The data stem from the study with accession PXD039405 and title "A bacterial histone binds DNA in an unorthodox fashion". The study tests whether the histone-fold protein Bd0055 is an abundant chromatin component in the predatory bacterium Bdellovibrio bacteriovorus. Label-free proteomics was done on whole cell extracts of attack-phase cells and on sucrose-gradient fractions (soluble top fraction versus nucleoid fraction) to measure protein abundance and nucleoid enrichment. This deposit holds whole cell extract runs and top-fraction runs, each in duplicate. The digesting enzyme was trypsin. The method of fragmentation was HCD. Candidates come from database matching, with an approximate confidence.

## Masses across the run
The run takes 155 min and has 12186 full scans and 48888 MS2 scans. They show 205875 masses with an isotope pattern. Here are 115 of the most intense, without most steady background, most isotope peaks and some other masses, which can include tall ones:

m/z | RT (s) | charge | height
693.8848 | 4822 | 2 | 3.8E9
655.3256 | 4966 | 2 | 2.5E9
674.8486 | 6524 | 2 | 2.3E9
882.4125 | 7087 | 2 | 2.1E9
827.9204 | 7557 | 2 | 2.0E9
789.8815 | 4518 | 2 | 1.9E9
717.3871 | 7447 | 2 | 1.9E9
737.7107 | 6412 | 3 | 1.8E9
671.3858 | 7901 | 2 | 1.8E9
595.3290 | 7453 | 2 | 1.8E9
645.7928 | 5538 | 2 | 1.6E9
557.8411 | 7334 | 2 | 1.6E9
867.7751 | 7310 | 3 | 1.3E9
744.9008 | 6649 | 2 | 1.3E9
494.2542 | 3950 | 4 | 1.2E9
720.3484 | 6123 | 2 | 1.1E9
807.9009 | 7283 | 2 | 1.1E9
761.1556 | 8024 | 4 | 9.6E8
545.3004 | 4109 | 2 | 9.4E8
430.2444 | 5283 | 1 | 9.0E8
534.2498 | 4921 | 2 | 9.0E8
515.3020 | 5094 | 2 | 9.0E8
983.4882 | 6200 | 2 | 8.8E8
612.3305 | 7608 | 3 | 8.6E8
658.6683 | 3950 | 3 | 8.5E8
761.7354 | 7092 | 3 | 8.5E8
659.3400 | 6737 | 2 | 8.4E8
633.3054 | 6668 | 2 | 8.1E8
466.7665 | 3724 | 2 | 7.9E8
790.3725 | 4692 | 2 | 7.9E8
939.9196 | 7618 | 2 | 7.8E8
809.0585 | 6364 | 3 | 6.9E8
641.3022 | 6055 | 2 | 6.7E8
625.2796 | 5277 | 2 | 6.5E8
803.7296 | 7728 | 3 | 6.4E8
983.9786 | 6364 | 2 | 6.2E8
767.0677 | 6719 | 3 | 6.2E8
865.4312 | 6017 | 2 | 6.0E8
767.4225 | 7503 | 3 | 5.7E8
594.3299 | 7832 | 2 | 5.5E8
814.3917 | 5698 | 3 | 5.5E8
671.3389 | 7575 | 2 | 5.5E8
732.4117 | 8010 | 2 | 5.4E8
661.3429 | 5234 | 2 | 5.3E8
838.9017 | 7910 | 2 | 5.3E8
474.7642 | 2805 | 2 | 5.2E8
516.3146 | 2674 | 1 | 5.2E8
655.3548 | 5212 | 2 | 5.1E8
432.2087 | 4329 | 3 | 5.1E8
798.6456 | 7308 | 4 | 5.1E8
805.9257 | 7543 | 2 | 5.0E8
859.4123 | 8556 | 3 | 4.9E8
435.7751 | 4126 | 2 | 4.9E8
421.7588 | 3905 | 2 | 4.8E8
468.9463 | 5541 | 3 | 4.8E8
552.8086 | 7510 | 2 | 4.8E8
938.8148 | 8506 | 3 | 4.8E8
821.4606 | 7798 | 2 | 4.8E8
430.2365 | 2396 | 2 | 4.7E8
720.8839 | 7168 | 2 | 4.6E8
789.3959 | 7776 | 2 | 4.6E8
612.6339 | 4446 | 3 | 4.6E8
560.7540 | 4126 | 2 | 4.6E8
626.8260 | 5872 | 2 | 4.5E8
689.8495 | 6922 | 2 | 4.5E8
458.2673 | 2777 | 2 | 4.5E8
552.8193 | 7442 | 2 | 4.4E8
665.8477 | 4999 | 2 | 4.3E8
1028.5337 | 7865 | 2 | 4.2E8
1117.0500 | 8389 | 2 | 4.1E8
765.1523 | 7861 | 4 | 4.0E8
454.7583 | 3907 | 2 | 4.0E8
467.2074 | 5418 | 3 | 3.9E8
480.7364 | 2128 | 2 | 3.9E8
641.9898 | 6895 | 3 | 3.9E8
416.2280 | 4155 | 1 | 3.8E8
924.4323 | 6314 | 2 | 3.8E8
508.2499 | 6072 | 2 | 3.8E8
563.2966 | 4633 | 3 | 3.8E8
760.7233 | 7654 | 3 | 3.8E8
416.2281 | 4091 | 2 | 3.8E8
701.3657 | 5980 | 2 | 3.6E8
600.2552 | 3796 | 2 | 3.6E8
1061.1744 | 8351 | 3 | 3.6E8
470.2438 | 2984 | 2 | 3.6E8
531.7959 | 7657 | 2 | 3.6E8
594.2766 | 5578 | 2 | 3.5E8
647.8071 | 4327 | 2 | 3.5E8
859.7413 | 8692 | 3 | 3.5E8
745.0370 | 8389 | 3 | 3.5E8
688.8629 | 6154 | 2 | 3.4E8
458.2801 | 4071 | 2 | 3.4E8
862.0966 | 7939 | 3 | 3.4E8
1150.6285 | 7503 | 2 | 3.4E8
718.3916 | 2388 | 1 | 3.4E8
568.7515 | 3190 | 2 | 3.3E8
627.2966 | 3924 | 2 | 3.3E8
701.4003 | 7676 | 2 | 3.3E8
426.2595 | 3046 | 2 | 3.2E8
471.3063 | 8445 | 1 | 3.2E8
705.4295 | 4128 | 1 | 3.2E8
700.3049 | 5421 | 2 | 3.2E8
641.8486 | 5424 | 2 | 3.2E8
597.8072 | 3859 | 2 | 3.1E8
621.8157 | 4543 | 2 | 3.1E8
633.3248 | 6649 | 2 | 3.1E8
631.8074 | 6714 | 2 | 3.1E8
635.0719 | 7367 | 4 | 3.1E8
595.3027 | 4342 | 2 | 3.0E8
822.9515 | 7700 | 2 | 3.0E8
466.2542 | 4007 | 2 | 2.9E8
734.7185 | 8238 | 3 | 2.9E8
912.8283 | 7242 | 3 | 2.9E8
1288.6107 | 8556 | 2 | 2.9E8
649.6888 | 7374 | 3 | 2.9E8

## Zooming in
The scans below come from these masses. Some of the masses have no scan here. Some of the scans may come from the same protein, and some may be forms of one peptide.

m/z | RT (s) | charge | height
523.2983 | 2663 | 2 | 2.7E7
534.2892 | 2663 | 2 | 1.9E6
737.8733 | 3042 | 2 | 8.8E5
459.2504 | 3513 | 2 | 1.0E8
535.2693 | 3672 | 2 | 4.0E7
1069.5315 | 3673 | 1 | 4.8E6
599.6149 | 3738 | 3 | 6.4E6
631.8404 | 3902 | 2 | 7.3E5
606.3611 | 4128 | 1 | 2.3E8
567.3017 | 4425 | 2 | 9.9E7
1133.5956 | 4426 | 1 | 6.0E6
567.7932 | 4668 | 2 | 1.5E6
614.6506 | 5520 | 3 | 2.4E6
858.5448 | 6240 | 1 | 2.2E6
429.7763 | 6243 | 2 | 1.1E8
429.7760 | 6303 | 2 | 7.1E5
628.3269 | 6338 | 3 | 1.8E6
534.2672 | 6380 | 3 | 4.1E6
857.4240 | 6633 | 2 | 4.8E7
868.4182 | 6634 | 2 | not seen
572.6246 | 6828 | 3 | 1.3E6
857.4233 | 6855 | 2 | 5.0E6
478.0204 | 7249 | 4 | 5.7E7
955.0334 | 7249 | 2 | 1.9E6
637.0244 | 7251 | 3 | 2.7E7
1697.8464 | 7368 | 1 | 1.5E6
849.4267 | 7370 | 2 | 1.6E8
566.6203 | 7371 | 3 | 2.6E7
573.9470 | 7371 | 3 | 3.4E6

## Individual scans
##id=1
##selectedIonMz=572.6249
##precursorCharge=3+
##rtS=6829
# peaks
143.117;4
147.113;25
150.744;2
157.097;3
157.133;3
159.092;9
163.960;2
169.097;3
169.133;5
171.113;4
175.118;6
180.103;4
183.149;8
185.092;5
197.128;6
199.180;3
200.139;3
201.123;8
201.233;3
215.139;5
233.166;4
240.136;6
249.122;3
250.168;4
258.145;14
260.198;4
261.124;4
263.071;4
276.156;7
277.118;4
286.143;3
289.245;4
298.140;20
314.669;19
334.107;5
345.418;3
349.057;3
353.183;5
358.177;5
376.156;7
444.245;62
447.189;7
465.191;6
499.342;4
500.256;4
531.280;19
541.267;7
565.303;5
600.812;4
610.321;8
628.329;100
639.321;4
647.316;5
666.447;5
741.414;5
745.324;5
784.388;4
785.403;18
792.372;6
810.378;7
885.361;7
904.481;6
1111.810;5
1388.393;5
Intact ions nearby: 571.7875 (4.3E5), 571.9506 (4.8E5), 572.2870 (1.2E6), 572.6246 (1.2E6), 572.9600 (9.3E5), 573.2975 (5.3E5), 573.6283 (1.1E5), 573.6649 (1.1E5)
Marked peaks:
* 147.113 = y1 +K
* 276.156 = y2 +E
* 444.245 = y4 +PA
* 531.280 = y5 +S
* 628.329 = y6 +P
* 314.669 = y6^2
* 741.414 = y7 +L
* 904.481 = y8 +Y
* 261.124 = b2 +LM[Oxidation]
* 376.156 = b3 +D
* 447.189 = b4 +A
* 647.316 = b6 +VT
* 810.378 = b7 +Y
* 258.145 = y2-H2O
* 610.321 = y6-H2O
* 197.128 = b2-CH4SO
* 792.372 = b7-H2O
* 143.117 = internal-AV-CO
* 157.097 = internal-PS-CO
* 169.097 = internal-PA
* 171.113 = internal-AV
* 185.092 = internal-PS
* 201.123 = internal-VT
* 263.071 = internal-M[Oxidation]D
* 298.140 = internal-PAE
* 334.107 = internal-M[Oxidation]DA
* 353.183 = internal-PSPA
* 541.267 = internal-TYYL
ID: LM[Oxidation]DAVTYYLPSPAEK at M+2
Confidence: 90%
From: Elongation factor G 2 (fusA2, Q6MP77)

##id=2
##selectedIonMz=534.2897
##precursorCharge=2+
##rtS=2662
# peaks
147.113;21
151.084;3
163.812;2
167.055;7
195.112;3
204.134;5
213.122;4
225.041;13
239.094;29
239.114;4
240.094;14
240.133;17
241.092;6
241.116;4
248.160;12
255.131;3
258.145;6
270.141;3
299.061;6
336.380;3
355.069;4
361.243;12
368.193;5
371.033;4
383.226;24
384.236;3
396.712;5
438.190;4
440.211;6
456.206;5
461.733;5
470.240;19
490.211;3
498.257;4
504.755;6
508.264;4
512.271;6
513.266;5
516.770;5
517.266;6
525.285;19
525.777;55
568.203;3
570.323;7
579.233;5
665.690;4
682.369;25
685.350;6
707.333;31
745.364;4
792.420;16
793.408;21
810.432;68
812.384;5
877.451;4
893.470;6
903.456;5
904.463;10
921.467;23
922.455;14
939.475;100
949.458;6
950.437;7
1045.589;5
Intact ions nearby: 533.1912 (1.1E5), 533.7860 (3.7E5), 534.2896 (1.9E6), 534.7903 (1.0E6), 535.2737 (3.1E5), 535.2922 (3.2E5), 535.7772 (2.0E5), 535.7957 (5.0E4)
Marked peaks:
* 147.113 = y1 +K
* 248.160 = y2 +T
* 361.243 = y3 +I
* 498.257 = y4 +D[Cation:Na]
* 682.369 = y6 +AL
* 810.432 = y7 +Q
* 939.475 = y8 +E
* 470.240 = y8^2
* 258.145 = b2 +KE
* 570.323 = b5 +QAL
* 707.333 = b6 +D[Cation:Na]
* 921.467 = b8 +IT
* 792.420 = y7-H2O
* 793.408 = y7-NH3
* 396.712 = y7-H2O^2
* 922.455 = y8-NH3
* 461.733 = y8-NH3^2
* 240.133 = b2-H2O
* 241.116 = b2-NH3
* 368.193 = b3-H2O
* 440.211 = b4-NH3
* 903.456 = b8-H2O
* 893.470 = a8
* 525.285 = prec-H2O^2
* 525.777 = prec-NH3^2
ID: KEQALDITK + a sodium ion in place of a proton (+21.982 Da) (site open)
Confidence: 45%
Lower-ranked matches: KEQALDLTK and a sodium ion in place of a proton (+21.982 Da), position not fixed by the fragments (45%)
From: Elongation factor G 2 (fusA2, Q6MP77)

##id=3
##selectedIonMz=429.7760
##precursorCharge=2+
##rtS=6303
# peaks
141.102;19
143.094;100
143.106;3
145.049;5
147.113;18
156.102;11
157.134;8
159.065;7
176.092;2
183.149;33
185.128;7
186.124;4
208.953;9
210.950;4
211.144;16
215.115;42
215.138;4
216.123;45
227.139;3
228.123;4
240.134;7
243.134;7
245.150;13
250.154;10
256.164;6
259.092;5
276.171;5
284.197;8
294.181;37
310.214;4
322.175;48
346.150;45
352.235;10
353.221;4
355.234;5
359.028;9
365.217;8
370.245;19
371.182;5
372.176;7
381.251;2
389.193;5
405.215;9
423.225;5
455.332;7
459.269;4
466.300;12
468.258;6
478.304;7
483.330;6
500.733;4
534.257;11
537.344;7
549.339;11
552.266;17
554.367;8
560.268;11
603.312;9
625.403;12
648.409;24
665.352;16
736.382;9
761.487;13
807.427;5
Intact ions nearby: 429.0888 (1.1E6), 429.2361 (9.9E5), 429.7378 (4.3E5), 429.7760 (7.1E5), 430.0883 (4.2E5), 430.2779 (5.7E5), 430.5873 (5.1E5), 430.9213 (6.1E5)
Marked peaks:
* 147.113 = y1 +K
* 294.181 = y2 +F
* 365.217 = y3 +A
* 478.304 = y4 +L
* 549.339 = y5 +A
* 648.409 = y6 +V
* 761.487 = y7 +L
* 211.144 = b2 +PL
* 310.214 = b3 +V
* 381.251 = b4 +A
* 276.171 = y2-H2O
* 183.149 = a2
* 256.164 = internal-ALA
* 284.197 = internal-LVA
* 355.234 = internal-VALA
ID: PLVALAFK
Confidence: 99%
From: Elongation factor G 2 (fusA2, Q6MP77)

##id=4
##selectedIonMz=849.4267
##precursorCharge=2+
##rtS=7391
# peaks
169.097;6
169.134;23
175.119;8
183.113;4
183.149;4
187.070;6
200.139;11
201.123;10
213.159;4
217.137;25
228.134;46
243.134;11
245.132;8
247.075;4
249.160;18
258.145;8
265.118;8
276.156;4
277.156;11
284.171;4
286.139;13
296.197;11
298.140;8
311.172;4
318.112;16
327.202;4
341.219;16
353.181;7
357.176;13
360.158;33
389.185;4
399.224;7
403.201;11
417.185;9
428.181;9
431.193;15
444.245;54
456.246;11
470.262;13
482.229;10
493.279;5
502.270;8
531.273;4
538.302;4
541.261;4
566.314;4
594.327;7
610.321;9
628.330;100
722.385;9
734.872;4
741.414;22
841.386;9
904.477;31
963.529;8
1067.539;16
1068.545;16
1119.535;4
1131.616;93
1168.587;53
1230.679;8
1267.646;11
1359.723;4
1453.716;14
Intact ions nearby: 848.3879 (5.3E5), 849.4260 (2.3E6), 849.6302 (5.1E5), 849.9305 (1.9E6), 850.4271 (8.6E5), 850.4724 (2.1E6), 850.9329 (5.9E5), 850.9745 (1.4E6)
Marked peaks:
* 276.156 = y2 +EK
* 444.245 = y4 +PA
* 531.273 = y5 +S
* 628.330 = y6 +P
* 741.414 = y7 +L
* 904.477 = y8 +Y
* 1067.539 = y9 +Y
* 1168.587 = y10 +T
* 1267.646 = y11 +V
* 1453.716 = y13 +DA
* 245.132 = b2 +LM
* 360.158 = b3 +D
* 431.193 = b4 +A
* 258.145 = y2-H2O
* 610.321 = y6-H2O
* 217.137 = a2
* 403.201 = a4
* 169.097 = internal-PA
* 183.113 = internal-VT-H2O
* 187.070 = internal-DA
* 201.123 = internal-VT
* 247.075 = internal-MD
* 249.160 = internal-YL-CO
* 265.118 = internal-TY
* 277.156 = internal-YL
* 286.139 = internal-DAV
* 298.140 = internal-PAE
* 318.112 = internal-MDA
* 353.181 = internal-PSPA
* 428.181 = internal-TYY
* 541.261 = internal-TYYL
* 1068.545 = y9 13C
ID: LMDAVTYYLPSPAEK
Confidence: 99%
From: Elongation factor G 2 (fusA2, Q6MP77)

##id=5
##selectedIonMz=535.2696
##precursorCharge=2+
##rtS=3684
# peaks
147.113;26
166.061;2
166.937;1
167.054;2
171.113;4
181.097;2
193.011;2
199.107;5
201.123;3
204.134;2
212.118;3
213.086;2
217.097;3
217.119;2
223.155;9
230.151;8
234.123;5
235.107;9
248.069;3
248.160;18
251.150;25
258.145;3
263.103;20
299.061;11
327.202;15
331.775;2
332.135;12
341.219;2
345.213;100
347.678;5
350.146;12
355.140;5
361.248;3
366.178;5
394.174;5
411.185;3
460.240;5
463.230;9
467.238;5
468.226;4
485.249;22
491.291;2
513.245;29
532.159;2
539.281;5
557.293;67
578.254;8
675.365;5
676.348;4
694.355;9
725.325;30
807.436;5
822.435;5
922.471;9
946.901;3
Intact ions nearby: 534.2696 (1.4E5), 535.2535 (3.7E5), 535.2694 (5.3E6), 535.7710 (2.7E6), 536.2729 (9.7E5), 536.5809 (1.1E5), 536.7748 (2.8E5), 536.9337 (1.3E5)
Marked peaks:
* 147.113 = y1 +K
* 248.160 = y2 +T
* 345.213 = y3 +P
* 460.240 = y4 +D
* 557.293 = y5 +P
* 694.355 = y6 +H
* 347.678 = y6^2
* 807.436 = y7 +L
* 922.471 = y8 +D
* 263.103 = b2 +FD
* 513.245 = b4 +LH
* 725.325 = b6 +PD
* 230.151 = y2-H2O
* 327.202 = y3-H2O
* 539.281 = y5-H2O
* 235.107 = a2
* 485.249 = a4
* 171.113 = internal-PT-CO
* 181.097 = internal-PT-H2O
* 199.107 = internal-PT
* 213.086 = internal-PD
* 223.155 = internal-LH-CO
* 251.150 = internal-LH
* 350.146 = internal-HPD
* 366.178 = internal-DLH
* 411.185 = internal-PDPT
* 463.230 = internal-DLHP
ID: FDLHPDPTK
Confidence: 99%
From: Elongation factor G 2 (fusA2, Q6MP77)

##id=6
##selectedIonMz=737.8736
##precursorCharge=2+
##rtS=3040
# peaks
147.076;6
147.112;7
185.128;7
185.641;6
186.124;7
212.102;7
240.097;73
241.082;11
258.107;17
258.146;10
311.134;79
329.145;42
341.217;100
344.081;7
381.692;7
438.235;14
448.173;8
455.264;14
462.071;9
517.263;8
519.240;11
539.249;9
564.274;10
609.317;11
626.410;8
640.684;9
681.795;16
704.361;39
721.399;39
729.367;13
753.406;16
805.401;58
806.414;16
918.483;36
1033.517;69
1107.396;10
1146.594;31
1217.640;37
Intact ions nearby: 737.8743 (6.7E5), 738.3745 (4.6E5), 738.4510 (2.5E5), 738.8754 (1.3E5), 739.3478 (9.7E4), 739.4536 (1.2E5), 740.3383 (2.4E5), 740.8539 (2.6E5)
Marked peaks:
* 147.112 = y1 +K
* 519.240 = y4 +NEE
* 704.361 = y5 +K[Carbamidomethyl]
* 805.401 = y6 +T
* 918.483 = y7 +I
* 1033.517 = y8 +D
* 517.263 = y8^2
* 1146.594 = y9 +L
* 1217.640 = y10 +A
* 609.317 = y10^2
* 258.107 = b2 +EQ
* 329.145 = b3 +A
* 258.146 = y2-H2O
* 240.097 = b2-H2O
* 241.082 = b2-NH3
* 311.134 = b3-H2O
* 539.249 = b5-H2O
* 729.367 = prec-NH3^2
* 185.128 = internal-AL
ID: EQALDITK[Carbamidomethyl]NEEK
Confidence: 35%
Lower-ranked matches: EQALDLTK[Carbamidomethyl]NEEK (35%)
From: Elongation factor G 2 (fusA2, Q6MP77), if the peptide is right

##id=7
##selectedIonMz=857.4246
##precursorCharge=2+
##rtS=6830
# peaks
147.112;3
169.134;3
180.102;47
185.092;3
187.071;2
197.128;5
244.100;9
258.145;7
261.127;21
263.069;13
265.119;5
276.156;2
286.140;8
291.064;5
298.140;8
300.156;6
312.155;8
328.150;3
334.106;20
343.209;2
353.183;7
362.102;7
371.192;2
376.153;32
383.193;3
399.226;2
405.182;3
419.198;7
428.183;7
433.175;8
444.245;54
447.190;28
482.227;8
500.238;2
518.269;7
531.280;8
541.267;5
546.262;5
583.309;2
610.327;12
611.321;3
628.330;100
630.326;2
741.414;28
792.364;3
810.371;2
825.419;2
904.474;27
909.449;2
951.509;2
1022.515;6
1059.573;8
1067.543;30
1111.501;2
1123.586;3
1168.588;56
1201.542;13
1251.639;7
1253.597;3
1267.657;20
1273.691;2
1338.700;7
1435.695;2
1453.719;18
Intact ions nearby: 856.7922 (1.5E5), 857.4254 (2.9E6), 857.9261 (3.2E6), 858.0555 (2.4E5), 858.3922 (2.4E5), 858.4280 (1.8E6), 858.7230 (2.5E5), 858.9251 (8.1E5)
Compared with scan 4, this peptide measures about 16.00 Da heavier. The peaks in common include scan 4's y5, y6, y7, y8, y9, y10, y11 and y13. Shifted by that mass: that scan's b2 to 261.127, b3 to 376.153, b4 to 447.190.
Marked peaks:
* 147.112 = y1 +K
* 276.156 = y2 +E
* 444.245 = y4 +PA
* 531.280 = y5 +S
* 628.330 = y6 +P
* 741.414 = y7 +L
* 904.474 = y8 +Y
* 1067.543 = y9 +Y
* 1168.588 = y10 +T
* 1267.657 = y11 +V
* 1338.700 = y12 +A
* 1453.719 = y13 +D
* 261.127 = b2 +LM[Oxidation]
* 376.153 = b3 +D
* 447.190 = b4 +A
* 546.262 = b5 +V
* 810.371 = b7 +TY
* 258.145 = y2-H2O
* 197.128 = b2-CH4SO
* 312.155 = b3-CH4SO
* 383.193 = b4-CH4SO
* 583.309 = b6-CH4SO
* 792.364 = b7-H2O
* 1022.515 = b9-CH4SO
* 419.198 = a4
* 825.419 = prec-CH4SO^2
* 185.092 = internal-PS
* 187.071 = internal-DA
* 263.069 = internal-M[Oxidation]D
* 265.119 = internal-TY
* 286.140 = internal-DAV
* 298.140 = internal-PAE
* 334.106 = internal-M[Oxidation]DA
* 353.183 = internal-PSPA
* 428.183 = internal-TYY
* 433.175 = internal-M[Oxidation]DAV
* 482.227 = internal-PSPAE
* 541.267 = internal-TYYL
ID: LM[Oxidation]DAVTYYLPSPAEK
Confidence: 99%
From: Elongation factor G 2 (fusA2, Q6MP77)

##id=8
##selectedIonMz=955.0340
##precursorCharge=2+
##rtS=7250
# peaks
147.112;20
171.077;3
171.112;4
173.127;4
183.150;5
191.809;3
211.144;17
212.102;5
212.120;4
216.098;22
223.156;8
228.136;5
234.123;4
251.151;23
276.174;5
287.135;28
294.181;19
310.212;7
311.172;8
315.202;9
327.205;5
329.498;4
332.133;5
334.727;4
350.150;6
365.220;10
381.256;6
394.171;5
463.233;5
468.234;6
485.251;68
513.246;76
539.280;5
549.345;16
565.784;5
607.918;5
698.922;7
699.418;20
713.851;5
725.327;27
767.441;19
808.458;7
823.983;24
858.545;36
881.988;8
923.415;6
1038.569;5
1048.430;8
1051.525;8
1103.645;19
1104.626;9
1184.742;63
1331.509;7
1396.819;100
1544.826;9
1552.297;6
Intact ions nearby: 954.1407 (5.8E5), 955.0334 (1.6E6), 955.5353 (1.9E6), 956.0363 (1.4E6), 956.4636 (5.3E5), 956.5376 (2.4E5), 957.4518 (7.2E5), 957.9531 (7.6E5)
Against scan 5, this peptide measures about 839.53 Da heavier. The peaks in common include scan 5's b4, b6 and y1. Moved by the same mass, divided by the ion's charge: scan 5's y3 to 1184.742 (y11 here), y5 to 1396.819 (y13 here), y6^2 to 767.441 (y14^2 here).
Marked peaks:
* 147.112 = y1 +K
* 294.181 = y2 +F
* 365.220 = y3 +A
* 549.345 = y5 +AL
* 858.545 = y8 +PLV
* 1184.742 = y11 +PTK
* 1396.819 = y13 +PD
* 698.922 = y13^2
* 767.441 = y14^2 +H
* 823.983 = y15^2 +L
* 513.246 = b4
* 725.327 = b6 +PD
* 923.415 = b8 +PT
* 1051.525 = b9 +K
* 1544.826 = b14
* 808.458 = b15^2 +A
* 881.988 = b16^2 +F
* 565.784 = b10-H2O^2
* 485.251 = a4
* 171.112 = internal-VA
* 183.150 = internal-PL-CO
* 211.144 = internal-PL
* 223.156 = internal-LH-CO
* 251.151 = internal-LH
* 310.212 = internal-PLV
* 327.205 = internal-PTK
* 463.233 = internal-DLHP
* 539.280 = internal-PDPTK
ID: FDLHPDPTKPLVALAFK
Confidence: 99%
From: Elongation factor G 2 (fusA2, Q6MP77)

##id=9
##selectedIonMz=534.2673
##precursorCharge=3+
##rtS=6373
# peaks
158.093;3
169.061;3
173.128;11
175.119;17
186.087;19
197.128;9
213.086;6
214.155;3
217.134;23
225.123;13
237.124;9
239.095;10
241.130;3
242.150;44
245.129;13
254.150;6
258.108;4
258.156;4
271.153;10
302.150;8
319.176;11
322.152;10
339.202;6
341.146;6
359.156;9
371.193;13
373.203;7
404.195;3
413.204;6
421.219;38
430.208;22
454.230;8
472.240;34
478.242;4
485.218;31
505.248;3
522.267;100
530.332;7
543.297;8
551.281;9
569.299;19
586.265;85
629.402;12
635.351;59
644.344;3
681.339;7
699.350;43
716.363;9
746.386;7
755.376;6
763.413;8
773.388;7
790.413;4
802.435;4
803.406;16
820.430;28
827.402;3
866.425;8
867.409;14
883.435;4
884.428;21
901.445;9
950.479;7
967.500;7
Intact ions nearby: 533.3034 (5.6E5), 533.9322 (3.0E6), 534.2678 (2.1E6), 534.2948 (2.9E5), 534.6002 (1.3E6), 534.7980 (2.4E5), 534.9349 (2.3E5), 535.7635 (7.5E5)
Marked peaks:
* 175.119 = y1 +R
* 322.152 = y2 +M[Oxidation]
* 485.218 = y3 +Y
* 586.265 = y4 +T
* 699.350 = y5 +L
* 827.402 = y6 +Q
* 884.428 = y7 +G
* 242.150 = b2 +LQ
* 371.193 = b3 +E
* 472.240 = b4 +T
* 569.299 = b5 +P
* 716.363 = b6 +F
* 773.388 = b7 +G
* 901.445 = b8 +Q
* 158.093 = y1-NH3
* 258.156 = y2-CH4SO
* 421.219 = y3-CH4SO
* 522.267 = y4-CH4SO
* 635.351 = y5-CH4SO
* 681.339 = y5-H2O
* 763.413 = y6-CH4SO
* 820.430 = y7-CH4SO
* 866.425 = y7-H2O
* 867.409 = y7-NH3
* 967.500 = y8-CH4SO
* 225.123 = b2-NH3
* 454.230 = b4-H2O
* 551.281 = b5-H2O
* 755.376 = b7-H2O
* 883.435 = b8-H2O
* 214.155 = a2
* 186.087 = internal-GQ
* 217.134 = internal-PF-CO
* 245.129 = internal-PF
* 258.108 = internal-QE
* 302.150 = internal-PFG
* 341.146 = internal-QET-H2O
* 359.156 = internal-QET
* 430.208 = internal-PFGQ
* 543.297 = internal-PFGQL
* 644.344 = internal-PFGQLT
ID: LQETPFGQLTYM[Oxidation]R at M+1
Confidence: 99%
From: Elongation factor G 2 (fusA2, Q6MP77)

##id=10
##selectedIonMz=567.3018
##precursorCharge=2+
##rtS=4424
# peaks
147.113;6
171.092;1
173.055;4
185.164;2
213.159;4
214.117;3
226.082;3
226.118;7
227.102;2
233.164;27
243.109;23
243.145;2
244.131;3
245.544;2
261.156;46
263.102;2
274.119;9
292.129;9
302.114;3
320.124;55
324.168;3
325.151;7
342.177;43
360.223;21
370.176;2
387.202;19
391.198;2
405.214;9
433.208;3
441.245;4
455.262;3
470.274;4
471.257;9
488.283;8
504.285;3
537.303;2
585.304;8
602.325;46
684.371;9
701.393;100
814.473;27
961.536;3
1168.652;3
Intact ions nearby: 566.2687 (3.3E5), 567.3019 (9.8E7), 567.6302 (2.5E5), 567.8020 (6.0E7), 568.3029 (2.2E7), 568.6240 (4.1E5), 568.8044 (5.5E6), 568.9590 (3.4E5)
Marked peaks:
* 147.113 = y1 +K
* 261.156 = y2 +N
* 360.223 = y3 +V
* 488.283 = y4 +Q
* 602.325 = y5 +N
* 701.393 = y6 +V
* 814.473 = y7 +I
* 961.536 = y8 +F
* 173.055 = b2 +GD
* 320.124 = b3 +F
* 433.208 = b4 +I
* 243.145 = y2-H2O
* 244.131 = y2-NH3
* 470.274 = y4-H2O
* 471.257 = y4-NH3
* 585.304 = y5-NH3
* 684.371 = y6-NH3
* 302.114 = b3-H2O
* 292.129 = a3
* 405.214 = a4
* 185.164 = internal-IV-CO
* 213.159 = internal-IV
* 214.117 = internal-VN
* 243.109 = internal-NQ
* 263.102 = internal-DF
* 342.177 = internal-VNQ
* 441.245 = internal-VNQV
* 455.262 = internal-IVNQ
ID: GDFIVNQVNK
Confidence: 99%
From: Elongation factor G 2 (fusA2, Q6MP77)

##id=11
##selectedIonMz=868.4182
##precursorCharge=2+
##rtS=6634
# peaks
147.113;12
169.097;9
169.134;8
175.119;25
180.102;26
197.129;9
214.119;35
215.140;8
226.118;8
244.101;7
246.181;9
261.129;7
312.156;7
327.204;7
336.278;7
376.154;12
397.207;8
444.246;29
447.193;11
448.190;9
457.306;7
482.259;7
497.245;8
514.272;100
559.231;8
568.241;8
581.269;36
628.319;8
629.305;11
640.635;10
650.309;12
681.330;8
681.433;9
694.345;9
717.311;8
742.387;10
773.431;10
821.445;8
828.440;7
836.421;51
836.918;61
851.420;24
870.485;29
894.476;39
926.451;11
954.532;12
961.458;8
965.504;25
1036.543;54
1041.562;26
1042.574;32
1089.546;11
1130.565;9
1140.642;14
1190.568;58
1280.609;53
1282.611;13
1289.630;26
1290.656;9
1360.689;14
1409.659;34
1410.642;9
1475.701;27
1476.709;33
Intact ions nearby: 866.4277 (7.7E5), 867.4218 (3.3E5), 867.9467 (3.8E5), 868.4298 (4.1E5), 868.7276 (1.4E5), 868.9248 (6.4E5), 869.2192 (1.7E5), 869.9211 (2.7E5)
Relative to scan 7, the neutral mass is about 21.99 Da heavier. Shared peaks include that scan's b2, b3, b4 and y1. Shifted by that mass: that scan's y6 to 650.309, y8 to 926.451, y10 to 1190.568, y11 to 1289.630, y12 to 1360.689.
Marked peaks:
* 147.113 = y1 +K
* 650.309 = y6
* 926.451 = y8 +YL
* 1190.568 = y10 +TY
* 1289.630 = y11 +V
* 1360.689 = y12 +A
* 1475.701 = y13 +D
* 261.129 = b2 +LM[Oxidation]
* 376.154 = b3 +D
* 447.193 = b4 +A
* 197.129 = b2-CH4SO
* 312.156 = b3-CH4SO
* 482.259 = b5-CH4SO
* 629.305 = b6-H2O
* 1476.709 = y13 13C
ID: LM[Oxidation]DAVTYYLPSPAEK and a sodium ion in place of a proton (+21.982 Da), position not fixed by the fragments
Confidence: 90%
From: Elongation factor G 2 (fusA2, Q6MP77)

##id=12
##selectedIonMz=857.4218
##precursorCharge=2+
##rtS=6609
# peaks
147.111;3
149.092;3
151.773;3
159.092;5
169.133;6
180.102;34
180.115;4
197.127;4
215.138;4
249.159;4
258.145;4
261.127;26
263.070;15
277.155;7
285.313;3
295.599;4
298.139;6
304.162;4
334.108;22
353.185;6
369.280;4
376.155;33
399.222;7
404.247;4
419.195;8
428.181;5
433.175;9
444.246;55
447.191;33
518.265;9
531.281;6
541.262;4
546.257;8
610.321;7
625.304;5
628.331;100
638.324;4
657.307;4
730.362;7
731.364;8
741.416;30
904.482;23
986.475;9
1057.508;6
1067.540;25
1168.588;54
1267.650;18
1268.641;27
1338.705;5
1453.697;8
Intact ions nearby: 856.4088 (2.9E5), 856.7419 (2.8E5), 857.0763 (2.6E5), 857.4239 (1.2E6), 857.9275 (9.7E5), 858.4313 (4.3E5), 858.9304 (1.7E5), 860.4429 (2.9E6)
Same precursor as scan 7, but 4 min earlier. Shared peaks include that scan's y5, y6, y7, y8, y9, y10, y11 and y12.
Marked peaks:
* 147.111 = y1 +K
* 444.246 = y4 +PAE
* 531.281 = y5 +S
* 628.331 = y6 +P
* 741.416 = y7 +L
* 904.482 = y8 +Y
* 1067.540 = y9 +Y
* 1168.588 = y10 +T
* 1267.650 = y11 +V
* 1338.705 = y12 +A
* 261.127 = b2 +LM[Oxidation]
* 376.155 = b3 +D
* 447.191 = b4 +A
* 546.257 = b5 +V
* 258.145 = y2-H2O
* 610.321 = y6-H2O
* 197.127 = b2-CH4SO
* 419.195 = a4
* 518.265 = a5
* 249.159 = internal-YL-CO
* 263.070 = internal-M[Oxidation]D
* 277.155 = internal-YL
* 298.139 = internal-PAE
* 334.108 = internal-M[Oxidation]DA
* 428.181 = internal-TYY
* 433.175 = internal-M[Oxidation]DAV
ID: LM[Oxidation]DAVTYYLPSPAEK
Confidence: 99%
From: Elongation factor G 2 (fusA2, Q6MP77)

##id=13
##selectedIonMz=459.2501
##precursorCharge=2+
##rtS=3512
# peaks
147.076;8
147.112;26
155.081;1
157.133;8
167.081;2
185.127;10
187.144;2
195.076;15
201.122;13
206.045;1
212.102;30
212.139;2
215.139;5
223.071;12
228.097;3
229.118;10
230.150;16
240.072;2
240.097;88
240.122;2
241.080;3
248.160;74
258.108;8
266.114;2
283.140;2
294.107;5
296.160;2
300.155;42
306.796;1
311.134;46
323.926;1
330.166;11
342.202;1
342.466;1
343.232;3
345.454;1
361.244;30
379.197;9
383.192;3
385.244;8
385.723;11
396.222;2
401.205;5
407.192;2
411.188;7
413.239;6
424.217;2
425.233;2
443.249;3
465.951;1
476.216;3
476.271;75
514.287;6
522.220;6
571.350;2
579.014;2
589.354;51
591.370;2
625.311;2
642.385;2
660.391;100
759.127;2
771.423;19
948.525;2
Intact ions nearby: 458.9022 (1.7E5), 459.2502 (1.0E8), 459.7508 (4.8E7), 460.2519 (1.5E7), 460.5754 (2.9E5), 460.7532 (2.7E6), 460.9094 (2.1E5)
Marked peaks:
* 147.112 = y1 +K
* 248.160 = y2 +T
* 361.244 = y3 +I
* 476.271 = y4 +D
* 589.354 = y5 +L
* 660.391 = y6 +A
* 258.108 = b2 +EQ
* 230.150 = y2-H2O
* 343.232 = y3-H2O
* 642.385 = y6-H2O
* 771.423 = y7-NH3
* 385.723 = y7-H2O^2
* 240.097 = b2-H2O
* 241.080 = b2-NH3
* 311.134 = b3-H2O
* 424.217 = b4-H2O
* 157.133 = internal-AL-CO
* 185.127 = internal-AL
* 187.144 = internal-IT-CO
* 201.122 = internal-LD-CO
* 215.139 = internal-IT
* 229.118 = internal-LD
* 300.155 = internal-ALD
* 330.166 = internal-DIT
* 342.202 = internal-LDI
* 413.239 = internal-ALDI
* 443.249 = internal-LDIT
ID: EQALDITK
Confidence: 50%
Lower-ranked matches: EQALDLTK (50%)
From: Elongation factor G 2 (fusA2, Q6MP77)

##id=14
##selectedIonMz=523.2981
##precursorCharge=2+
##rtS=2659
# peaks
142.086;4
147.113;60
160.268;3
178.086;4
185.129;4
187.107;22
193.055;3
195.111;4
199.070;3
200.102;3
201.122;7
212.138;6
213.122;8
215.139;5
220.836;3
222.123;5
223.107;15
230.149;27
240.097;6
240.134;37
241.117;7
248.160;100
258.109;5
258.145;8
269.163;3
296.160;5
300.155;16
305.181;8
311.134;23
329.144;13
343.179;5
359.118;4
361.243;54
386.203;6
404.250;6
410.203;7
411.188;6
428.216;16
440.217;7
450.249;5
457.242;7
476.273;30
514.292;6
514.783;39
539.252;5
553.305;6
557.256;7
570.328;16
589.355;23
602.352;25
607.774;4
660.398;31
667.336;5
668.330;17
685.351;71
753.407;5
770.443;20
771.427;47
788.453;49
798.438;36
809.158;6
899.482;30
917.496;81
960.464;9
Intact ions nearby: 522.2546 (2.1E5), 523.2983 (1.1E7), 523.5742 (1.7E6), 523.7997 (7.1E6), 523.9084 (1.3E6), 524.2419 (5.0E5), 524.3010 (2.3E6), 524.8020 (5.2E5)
Marked peaks:
* 147.113 = y1 +K
* 248.160 = y2 +T
* 361.243 = y3 +I
* 476.273 = y4 +D
* 589.355 = y5 +L
* 660.398 = y6 +A
* 788.453 = y7 +Q
* 917.496 = y8 +E
* 258.145 = b2 +KE
* 386.203 = b3 +Q
* 457.242 = b4 +A
* 570.328 = b5 +L
* 685.351 = b6 +D
* 343.179 = b6^2
* 798.438 = b7 +I
* 899.482 = b8 +T
* 450.249 = b8^2
* 770.443 = y7-H2O
* 771.427 = y7-NH3
* 240.134 = b2-H2O
* 241.117 = b2-NH3
* 440.217 = b4-NH3
* 553.305 = b5-NH3
* 667.336 = b6-H2O
* 668.330 = b6-NH3
* 230.149 = a2
* 514.292 = prec-H2O^2
* 514.783 = prec-NH3^2
* 185.129 = internal-AL
* 200.102 = internal-QA
* 215.139 = internal-IT
* 240.097 = internal-EQ-H2O
* 258.109 = internal-EQ
* 300.155 = internal-ALD
* 311.134 = internal-EQA-H2O
* 329.144 = internal-EQA
* 428.216 = internal-QALD
ID: KEQALDITK
Confidence: 50%
Lower-ranked matches: KEQALDLTK (50%)
From: Elongation factor G 2 (fusA2, Q6MP77)

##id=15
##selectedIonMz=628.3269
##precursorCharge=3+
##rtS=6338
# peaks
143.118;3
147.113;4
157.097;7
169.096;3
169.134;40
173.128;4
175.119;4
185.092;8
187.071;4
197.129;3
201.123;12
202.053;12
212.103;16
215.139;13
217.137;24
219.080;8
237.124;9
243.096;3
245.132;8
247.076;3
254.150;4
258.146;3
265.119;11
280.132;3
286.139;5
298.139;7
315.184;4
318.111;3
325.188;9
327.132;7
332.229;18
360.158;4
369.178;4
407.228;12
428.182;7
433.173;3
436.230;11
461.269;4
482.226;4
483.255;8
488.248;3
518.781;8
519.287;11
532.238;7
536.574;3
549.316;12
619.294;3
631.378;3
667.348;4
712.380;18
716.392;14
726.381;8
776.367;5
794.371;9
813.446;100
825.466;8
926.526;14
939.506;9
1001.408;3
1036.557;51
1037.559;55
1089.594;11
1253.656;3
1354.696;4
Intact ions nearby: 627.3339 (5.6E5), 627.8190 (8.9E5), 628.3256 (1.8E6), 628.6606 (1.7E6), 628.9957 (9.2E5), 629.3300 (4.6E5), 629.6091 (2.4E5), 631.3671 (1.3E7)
Relative to scan 4, the neutral mass is about 185.12 Da heavier. The peaks in common include that scan's b2 and b3. Moved by the same mass: scan 4's y2 to 461.269 (y3 here), y5 to 716.392 (y6 here), y6 to 813.446 (y7 here), y7 to 926.526 (y8 here), y8 to 1089.594 (y9 here).
Marked peaks:
* 147.113 = y1 +K
* 332.229 = y2 +K[Carbamidomethyl]
* 461.269 = y3 +E
* 315.184 = y5^2 +PA
* 716.392 = y6 +S
* 813.446 = y7 +P
* 407.228 = y7^2
* 926.526 = y8 +L
* 1089.594 = y9 +Y
* 245.132 = b2 +LM
* 360.158 = b3 +D
* 794.371 = b7
* 258.146 = y4-NH3^2
* 776.367 = b7-H2O
* 217.137 = a2
* 286.139 = internal-DAV
* 298.139 = internal-PAE
* 318.111 = internal-MDA
* 428.182 = internal-TYY
* 482.226 = internal-PSPAE
* 483.255 = internal-PAEK[Carbamidomethyl]
ID: LMDAVTYYLPSPAEK[Carbamidomethyl]K
Confidence: 90%
From: Elongation factor G 2 (fusA2, Q6MP77)

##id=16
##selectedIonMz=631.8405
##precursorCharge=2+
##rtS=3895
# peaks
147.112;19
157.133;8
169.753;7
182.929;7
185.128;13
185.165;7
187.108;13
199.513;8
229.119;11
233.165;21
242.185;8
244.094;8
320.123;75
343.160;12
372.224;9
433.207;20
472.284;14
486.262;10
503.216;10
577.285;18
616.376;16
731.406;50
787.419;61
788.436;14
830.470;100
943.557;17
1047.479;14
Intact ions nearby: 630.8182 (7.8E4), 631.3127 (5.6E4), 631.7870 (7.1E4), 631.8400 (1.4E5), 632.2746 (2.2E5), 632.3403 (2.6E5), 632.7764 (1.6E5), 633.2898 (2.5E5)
Against scan 10, the neutral mass is about 129.08 Da heavier. Shared peaks include that scan's b3, b4 and y1. Shifted by that mass: that scan's y5 to 731.406 (y6 here), y6 to 830.470 (y7 here), y7 to 943.557 (y8 here).
Marked peaks:
* 147.112 = y1 +K
* 616.376 = y5
* 731.406 = y6 +N[Deamidated]
* 830.470 = y7 +V
* 943.557 = y8 +I
* 472.284 = y8^2
* 320.123 = b3 +GDF
* 433.207 = b4 +I
* 372.224 = y3-NH3
* 244.094 = internal-N[Deamidated]Q
* 343.160 = internal-VN[Deamidated]Q
ID: GDFIVN[Deamidated]QVNKK
Confidence: 98%
From: Elongation factor G 2 (fusA2, Q6MP77)

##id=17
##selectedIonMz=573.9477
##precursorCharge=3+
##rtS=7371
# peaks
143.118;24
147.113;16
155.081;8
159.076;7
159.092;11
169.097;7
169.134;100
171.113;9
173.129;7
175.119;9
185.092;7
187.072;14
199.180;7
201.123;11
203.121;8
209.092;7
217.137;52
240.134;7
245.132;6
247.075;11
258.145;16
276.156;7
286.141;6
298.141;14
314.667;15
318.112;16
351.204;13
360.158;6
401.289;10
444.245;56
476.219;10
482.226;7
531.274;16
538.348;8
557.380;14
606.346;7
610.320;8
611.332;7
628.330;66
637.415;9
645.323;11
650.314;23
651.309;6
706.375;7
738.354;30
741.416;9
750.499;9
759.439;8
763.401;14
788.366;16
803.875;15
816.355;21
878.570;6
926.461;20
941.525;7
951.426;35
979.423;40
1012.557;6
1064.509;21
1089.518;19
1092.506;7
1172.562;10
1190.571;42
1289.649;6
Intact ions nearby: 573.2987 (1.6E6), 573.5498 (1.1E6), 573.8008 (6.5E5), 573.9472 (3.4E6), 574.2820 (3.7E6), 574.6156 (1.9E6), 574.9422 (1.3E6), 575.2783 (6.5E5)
Marked peaks: nothing assigned
ID: no peptide assigned

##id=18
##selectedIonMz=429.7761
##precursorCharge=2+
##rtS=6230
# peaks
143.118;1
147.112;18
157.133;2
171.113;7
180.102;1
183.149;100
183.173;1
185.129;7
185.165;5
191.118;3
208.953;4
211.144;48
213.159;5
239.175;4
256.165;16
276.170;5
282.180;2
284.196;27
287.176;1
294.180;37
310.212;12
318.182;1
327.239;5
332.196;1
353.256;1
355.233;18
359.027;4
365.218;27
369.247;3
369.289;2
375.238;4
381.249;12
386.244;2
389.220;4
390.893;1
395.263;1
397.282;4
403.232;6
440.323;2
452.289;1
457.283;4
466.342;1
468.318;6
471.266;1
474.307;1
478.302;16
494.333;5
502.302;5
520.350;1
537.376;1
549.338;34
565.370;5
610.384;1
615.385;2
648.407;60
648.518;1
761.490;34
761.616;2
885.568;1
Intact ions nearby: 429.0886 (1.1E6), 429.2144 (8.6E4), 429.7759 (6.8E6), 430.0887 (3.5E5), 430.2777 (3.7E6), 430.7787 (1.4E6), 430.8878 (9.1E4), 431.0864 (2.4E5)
Same precursor as scan 3. Recurring here: that scan's b4, y1, y2, y3, y4, y5, y6 and y7.
Marked peaks:
* 147.112 = y1 +K
* 294.180 = y2 +F
* 365.218 = y3 +A
* 478.302 = y4 +L
* 549.338 = y5 +A
* 648.407 = y6 +V
* 761.490 = y7 +L
* 211.144 = b2 +PL
* 310.212 = b3 +V
* 381.249 = b4 +A
* 494.333 = b5 +L
* 565.370 = b6 +A
* 276.170 = y2-H2O
* 183.149 = a2
* 353.256 = a4
* 537.376 = a6
* 143.118 = internal-VA-CO
* 157.133 = internal-AL-CO
* 171.113 = internal-VA
* 185.129 = internal-AL
* 185.165 = internal-LV-CO
* 213.159 = internal-LV
* 256.165 = internal-ALA
* 284.196 = internal-LVA
* 332.196 = internal-LAF
* 355.233 = internal-VALA
* 397.282 = internal-LVAL
* 403.232 = internal-ALAF
ID: PLVALAFK
Confidence: 99%
From: Elongation factor G 2 (fusA2, Q6MP77)

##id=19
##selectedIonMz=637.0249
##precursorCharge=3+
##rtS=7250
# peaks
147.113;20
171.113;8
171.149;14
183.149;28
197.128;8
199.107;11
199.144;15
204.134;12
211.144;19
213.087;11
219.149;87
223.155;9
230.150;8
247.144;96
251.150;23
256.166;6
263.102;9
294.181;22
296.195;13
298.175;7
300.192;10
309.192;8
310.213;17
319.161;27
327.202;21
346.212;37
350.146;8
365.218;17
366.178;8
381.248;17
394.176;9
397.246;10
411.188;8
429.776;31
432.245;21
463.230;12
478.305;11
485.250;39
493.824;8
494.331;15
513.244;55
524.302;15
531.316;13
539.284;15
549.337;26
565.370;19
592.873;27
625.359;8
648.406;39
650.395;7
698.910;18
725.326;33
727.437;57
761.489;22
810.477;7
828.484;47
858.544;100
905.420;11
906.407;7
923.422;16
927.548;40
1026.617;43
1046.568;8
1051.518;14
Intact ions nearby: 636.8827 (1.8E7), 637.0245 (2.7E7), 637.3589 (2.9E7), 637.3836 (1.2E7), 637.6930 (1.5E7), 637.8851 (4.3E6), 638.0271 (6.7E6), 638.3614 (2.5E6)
The same neutral mass as scan 8, at another charge and at about the same time. The peaks in common include that scan's b8, b9, y1, y2, y3, y5, y8 and y13^2.
Marked peaks:
* 147.113 = y1 +K
* 294.181 = y2 +F
* 365.218 = y3 +A
* 478.305 = y4 +L
* 549.337 = y5 +A
* 648.406 = y6 +V
* 761.489 = y7 +L
* 381.248 = y7^2
* 858.544 = y8 +P
* 429.776 = y8^2
* 493.824 = y9^2 +K
* 592.873 = y11^2 +PT
* 698.910 = y13^2 +PD
* 263.102 = b2 +FD
* 513.244 = b4 +LH
* 725.326 = b6 +PD
* 923.422 = b8 +PT
* 1051.518 = b9 +K
* 905.420 = b8-H2O
* 485.250 = a4
* 256.166 = internal-ALA
* 309.192 = internal-PTK-H2O
* 310.213 = internal-PLV
* 327.202 = internal-PTK
* 350.146 = internal-HPD
* 366.178 = internal-DLH
* 411.188 = internal-PDPT
* 463.230 = internal-DLHP
* 494.331 = internal-PLVAL
* 539.284 = internal-PDPTK
* 565.370 = internal-PLVALA
ID: FDLHPDPTKPLVALAFK
Confidence: 99%
From: Elongation factor G 2 (fusA2, Q6MP77)

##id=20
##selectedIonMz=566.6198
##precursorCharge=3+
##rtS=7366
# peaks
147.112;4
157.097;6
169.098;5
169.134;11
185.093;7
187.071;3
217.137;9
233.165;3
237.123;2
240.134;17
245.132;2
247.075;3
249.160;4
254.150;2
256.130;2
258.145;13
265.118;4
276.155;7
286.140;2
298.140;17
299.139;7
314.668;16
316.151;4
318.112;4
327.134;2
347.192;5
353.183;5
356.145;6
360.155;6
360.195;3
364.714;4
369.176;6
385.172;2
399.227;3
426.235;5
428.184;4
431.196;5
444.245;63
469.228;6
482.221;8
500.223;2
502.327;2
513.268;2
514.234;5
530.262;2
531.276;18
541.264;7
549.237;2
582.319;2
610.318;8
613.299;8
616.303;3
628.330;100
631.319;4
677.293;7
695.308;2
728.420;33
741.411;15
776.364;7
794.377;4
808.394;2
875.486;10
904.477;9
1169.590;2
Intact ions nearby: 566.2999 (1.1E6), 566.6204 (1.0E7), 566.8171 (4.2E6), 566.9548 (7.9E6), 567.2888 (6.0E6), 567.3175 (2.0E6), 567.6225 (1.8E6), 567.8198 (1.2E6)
Same neutral mass as scan 4, in a different charge state and at about the same time. Recurring here: scan 4's b3, b4, y2, y4, y5, y6, y7 and y8.
Marked peaks:
* 147.112 = y1 +K
* 276.155 = y2 +E
* 347.192 = y3 +A
* 444.245 = y4 +P
* 531.276 = y5 +S
* 628.330 = y6 +P
* 314.668 = y6^2
* 741.411 = y7 +L
* 904.477 = y8 +Y
* 245.132 = b2 +LM
* 360.155 = b3 +D
* 431.196 = b4 +A
* 530.262 = b5 +V
* 794.377 = b7 +TY
* 258.145 = y2-H2O
* 426.235 = y4-H2O
* 513.268 = y5-H2O
* 610.318 = y6-H2O
* 613.299 = b6-H2O
* 776.364 = b7-H2O
* 217.137 = a2
* 157.097 = internal-PS-CO
* 169.098 = internal-PA
* 185.093 = internal-PS
* 187.071 = internal-DA
* 237.123 = internal-TY-CO
* 247.075 = internal-MD
* 256.130 = internal-SPA
* 265.118 = internal-TY
* 286.140 = internal-DAV
* 298.140 = internal-PAE
* 299.139 = internal-YY-CO
* 318.112 = internal-MDA
* 327.134 = internal-YY
* 353.183 = internal-PSPA
* 385.172 = internal-SPAE
* 428.184 = internal-TYY
* 482.221 = internal-PSPAE
* 541.264 = internal-TYYL
ID: LMDAVTYYLPSPAEK
Confidence: 99%
From: Elongation factor G 2 (fusA2, Q6MP77)

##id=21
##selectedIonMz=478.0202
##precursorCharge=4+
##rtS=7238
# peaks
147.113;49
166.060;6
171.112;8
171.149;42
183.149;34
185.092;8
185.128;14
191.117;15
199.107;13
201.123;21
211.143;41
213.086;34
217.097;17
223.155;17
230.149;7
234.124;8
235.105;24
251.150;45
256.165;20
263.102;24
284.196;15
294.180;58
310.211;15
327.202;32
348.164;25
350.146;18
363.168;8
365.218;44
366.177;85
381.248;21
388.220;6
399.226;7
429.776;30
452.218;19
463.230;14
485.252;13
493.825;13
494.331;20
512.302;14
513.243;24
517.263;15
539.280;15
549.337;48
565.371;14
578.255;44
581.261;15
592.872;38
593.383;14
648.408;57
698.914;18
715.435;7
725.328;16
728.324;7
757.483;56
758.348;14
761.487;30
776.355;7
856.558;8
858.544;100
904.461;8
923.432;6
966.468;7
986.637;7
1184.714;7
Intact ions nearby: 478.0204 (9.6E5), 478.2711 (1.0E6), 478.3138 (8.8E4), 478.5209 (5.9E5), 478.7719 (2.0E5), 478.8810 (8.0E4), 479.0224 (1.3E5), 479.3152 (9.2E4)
The same neutral mass as scan 19, in a different charge state and at about the same time. Shared peaks include that scan's y6, y7, y7^2, y8, y8^2, y9^2, y11^2 and y13^2.
Marked peaks:
* 147.113 = y1 +K
* 294.180 = y2 +F
* 365.218 = y3 +A
* 549.337 = y5 +AL
* 648.408 = y6 +V
* 761.487 = y7 +L
* 381.248 = y7^2
* 858.544 = y8 +P
* 429.776 = y8^2
* 986.637 = y9 +K
* 493.825 = y9^2
* 592.872 = y11^2 +PT
* 698.914 = y13^2 +PD
* 263.102 = b2 +FD
* 513.243 = b4 +LH
* 725.328 = b6 +PD
* 363.168 = b6^2
* 923.432 = b8 +PT
* 517.263 = b9-H2O^2
* 235.105 = a2
* 485.252 = a4
* 171.112 = internal-VA
* 183.149 = internal-PL-CO
* 185.092 = internal-PD-CO
* 185.128 = internal-AL
* 199.107 = internal-PT
* 211.143 = internal-PL
* 213.086 = internal-PD
* 223.155 = internal-LH-CO
* 230.149 = internal-TK
* 251.150 = internal-LH
* 256.165 = internal-ALA
* 284.196 = internal-LVA
* 310.211 = internal-PLV
* 327.202 = internal-PTK
* 350.146 = internal-HPD
* 366.177 = internal-DLH
* 463.230 = internal-DLHP
* 494.331 = internal-PLVAL
* 539.280 = internal-PDPTK
* 565.371 = internal-PLVALA
ID: FDLHPDPTKPLVALAFK
Confidence: 99%
From: Elongation factor G 2 (fusA2, Q6MP77)

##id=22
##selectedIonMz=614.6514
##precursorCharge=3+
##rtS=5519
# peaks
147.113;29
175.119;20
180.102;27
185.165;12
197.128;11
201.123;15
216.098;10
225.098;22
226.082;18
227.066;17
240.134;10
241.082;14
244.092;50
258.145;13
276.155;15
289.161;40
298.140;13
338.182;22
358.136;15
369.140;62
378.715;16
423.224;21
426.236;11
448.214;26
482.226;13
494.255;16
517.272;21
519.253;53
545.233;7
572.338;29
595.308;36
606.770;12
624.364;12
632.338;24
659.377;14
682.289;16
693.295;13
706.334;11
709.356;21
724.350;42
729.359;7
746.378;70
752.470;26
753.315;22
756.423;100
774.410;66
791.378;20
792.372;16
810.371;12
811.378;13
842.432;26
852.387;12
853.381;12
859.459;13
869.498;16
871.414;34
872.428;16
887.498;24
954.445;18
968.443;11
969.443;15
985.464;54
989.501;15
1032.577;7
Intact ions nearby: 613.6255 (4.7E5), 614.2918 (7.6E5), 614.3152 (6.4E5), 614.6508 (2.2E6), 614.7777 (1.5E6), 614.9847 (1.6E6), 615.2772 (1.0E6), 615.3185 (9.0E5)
Marked peaks:
* 175.119 = y1 +R
* 289.161 = y2 +N
* 517.272 = y4 +LD
* 774.410 = y7 +GTV
* 887.498 = y8 +L
* 225.098 = b2 +SH
* 338.182 = b3 +L
* 791.378 = b7
* 954.445 = b8 +Y
ID: SHLPNQNYLGTVLDNR at M+1
Confidence: 85%
Probable co-eluting peptide: HSDNVEAVFSMAQIHR [z=3] - b7 753.315, y7 842.432, b8 852.387, y8 989.501

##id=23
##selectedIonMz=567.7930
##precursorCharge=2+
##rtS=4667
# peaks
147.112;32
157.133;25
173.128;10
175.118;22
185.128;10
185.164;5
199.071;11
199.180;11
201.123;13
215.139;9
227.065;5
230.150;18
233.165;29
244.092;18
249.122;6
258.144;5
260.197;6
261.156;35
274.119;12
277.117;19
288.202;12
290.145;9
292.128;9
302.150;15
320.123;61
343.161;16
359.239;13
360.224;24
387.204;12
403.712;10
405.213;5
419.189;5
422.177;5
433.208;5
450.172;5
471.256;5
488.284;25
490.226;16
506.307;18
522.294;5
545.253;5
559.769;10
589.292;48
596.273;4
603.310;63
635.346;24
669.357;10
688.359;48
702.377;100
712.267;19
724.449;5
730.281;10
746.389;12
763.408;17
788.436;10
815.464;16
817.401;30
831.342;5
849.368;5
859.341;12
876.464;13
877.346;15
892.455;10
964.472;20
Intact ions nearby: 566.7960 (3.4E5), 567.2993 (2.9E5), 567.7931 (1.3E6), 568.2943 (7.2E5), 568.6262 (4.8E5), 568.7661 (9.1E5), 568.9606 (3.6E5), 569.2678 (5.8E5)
Against scan 10, this peptide measures about 0.98 Da heavier. Shared peaks include scan 10's b3, b4, y1, y2, y3 and y4. Moved by the same mass: scan 10's y5 to 603.310, y6 to 702.377, y7 to 815.464.
Marked peaks:
* 147.112 = y1 +K
* 261.156 = y2 +N
* 360.224 = y3 +V
* 488.284 = y4 +Q
* 603.310 = y5 +N[Deamidated]
* 702.377 = y6 +V
* 815.464 = y7 +I
* 320.123 = b3 +GDF
* 433.208 = b4 +I
* 471.256 = y4-NH3
* 292.128 = a3
* 405.213 = a4
* 343.161 = internal-VN[Deamidated]Q
ID: GDFIVN[Deamidated]QVNK
Confidence: 98%
From: Elongation factor G 2 (fusA2, Q6MP77)

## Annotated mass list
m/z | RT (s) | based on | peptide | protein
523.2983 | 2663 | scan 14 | KEQALDITK (I or L uncertain) | fusA2
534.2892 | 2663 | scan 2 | KEQALDITK with a sodium ion in place of a proton (+21.982 Da) (unlocalised) (I or L uncertain) | fusA2
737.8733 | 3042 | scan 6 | EQALDITK[Carbamidomethyl]NEEK (only a guess) | fusA2, if the peptide is right
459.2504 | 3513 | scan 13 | EQALDITK (I or L uncertain) | fusA2
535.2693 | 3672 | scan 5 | FDLHPDPTK | fusA2
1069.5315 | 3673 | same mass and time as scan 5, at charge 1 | FDLHPDPTK | fusA2
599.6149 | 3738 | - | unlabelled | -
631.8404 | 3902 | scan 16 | GDFIVN[Deamidated]QVNKK | fusA2
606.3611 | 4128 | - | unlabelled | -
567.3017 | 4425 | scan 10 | GDFIVNQVNK | fusA2
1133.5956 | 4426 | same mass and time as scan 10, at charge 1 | GDFIVNQVNK | fusA2
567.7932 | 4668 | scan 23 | GDFIVN[Deamidated]QVNK | fusA2
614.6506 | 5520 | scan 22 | SHLPNQNYLGTVLDNR at M+1 | -
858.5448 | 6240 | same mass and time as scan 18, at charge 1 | PLVALAFK | fusA2
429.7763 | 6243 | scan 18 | PLVALAFK | fusA2
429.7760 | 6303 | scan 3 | PLVALAFK | fusA2
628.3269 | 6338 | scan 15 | LMDAVTYYLPSPAEK[Carbamidomethyl]K | fusA2
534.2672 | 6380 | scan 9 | LQETPFGQLTYM[Oxidation]R at M+1 | fusA2
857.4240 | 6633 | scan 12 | LM[Oxidation]DAVTYYLPSPAEK | fusA2
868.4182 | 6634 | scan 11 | LM[Oxidation]DAVTYYLPSPAEK and a sodium ion in place of a proton (+21.982 Da), position not fixed by the fragments | fusA2
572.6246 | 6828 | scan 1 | LM[Oxidation]DAVTYYLPSPAEK at M+2 | fusA2
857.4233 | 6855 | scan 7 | LM[Oxidation]DAVTYYLPSPAEK | fusA2
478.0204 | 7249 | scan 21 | FDLHPDPTKPLVALAFK | fusA2
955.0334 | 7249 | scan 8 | FDLHPDPTKPLVALAFK | fusA2
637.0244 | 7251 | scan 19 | FDLHPDPTKPLVALAFK | fusA2
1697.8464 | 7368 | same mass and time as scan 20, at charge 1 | LMDAVTYYLPSPAEK | fusA2
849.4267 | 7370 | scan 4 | LMDAVTYYLPSPAEK | fusA2
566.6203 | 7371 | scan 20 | LMDAVTYYLPSPAEK | fusA2
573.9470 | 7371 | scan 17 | unlabelled | -

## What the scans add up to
- Scans 1, 2, 3, 4, 5, 7, 8, 9, 10, 11, 12, 13, 14, 15, 16, 18, 19, 20, 21 and 23: 10 peptides of Elongation factor G 2 (fusA2, Q6MP77). These scans cover residues 273-296, 301-330 and 339-349 of its 702 residues. Scan 6 may belong here too.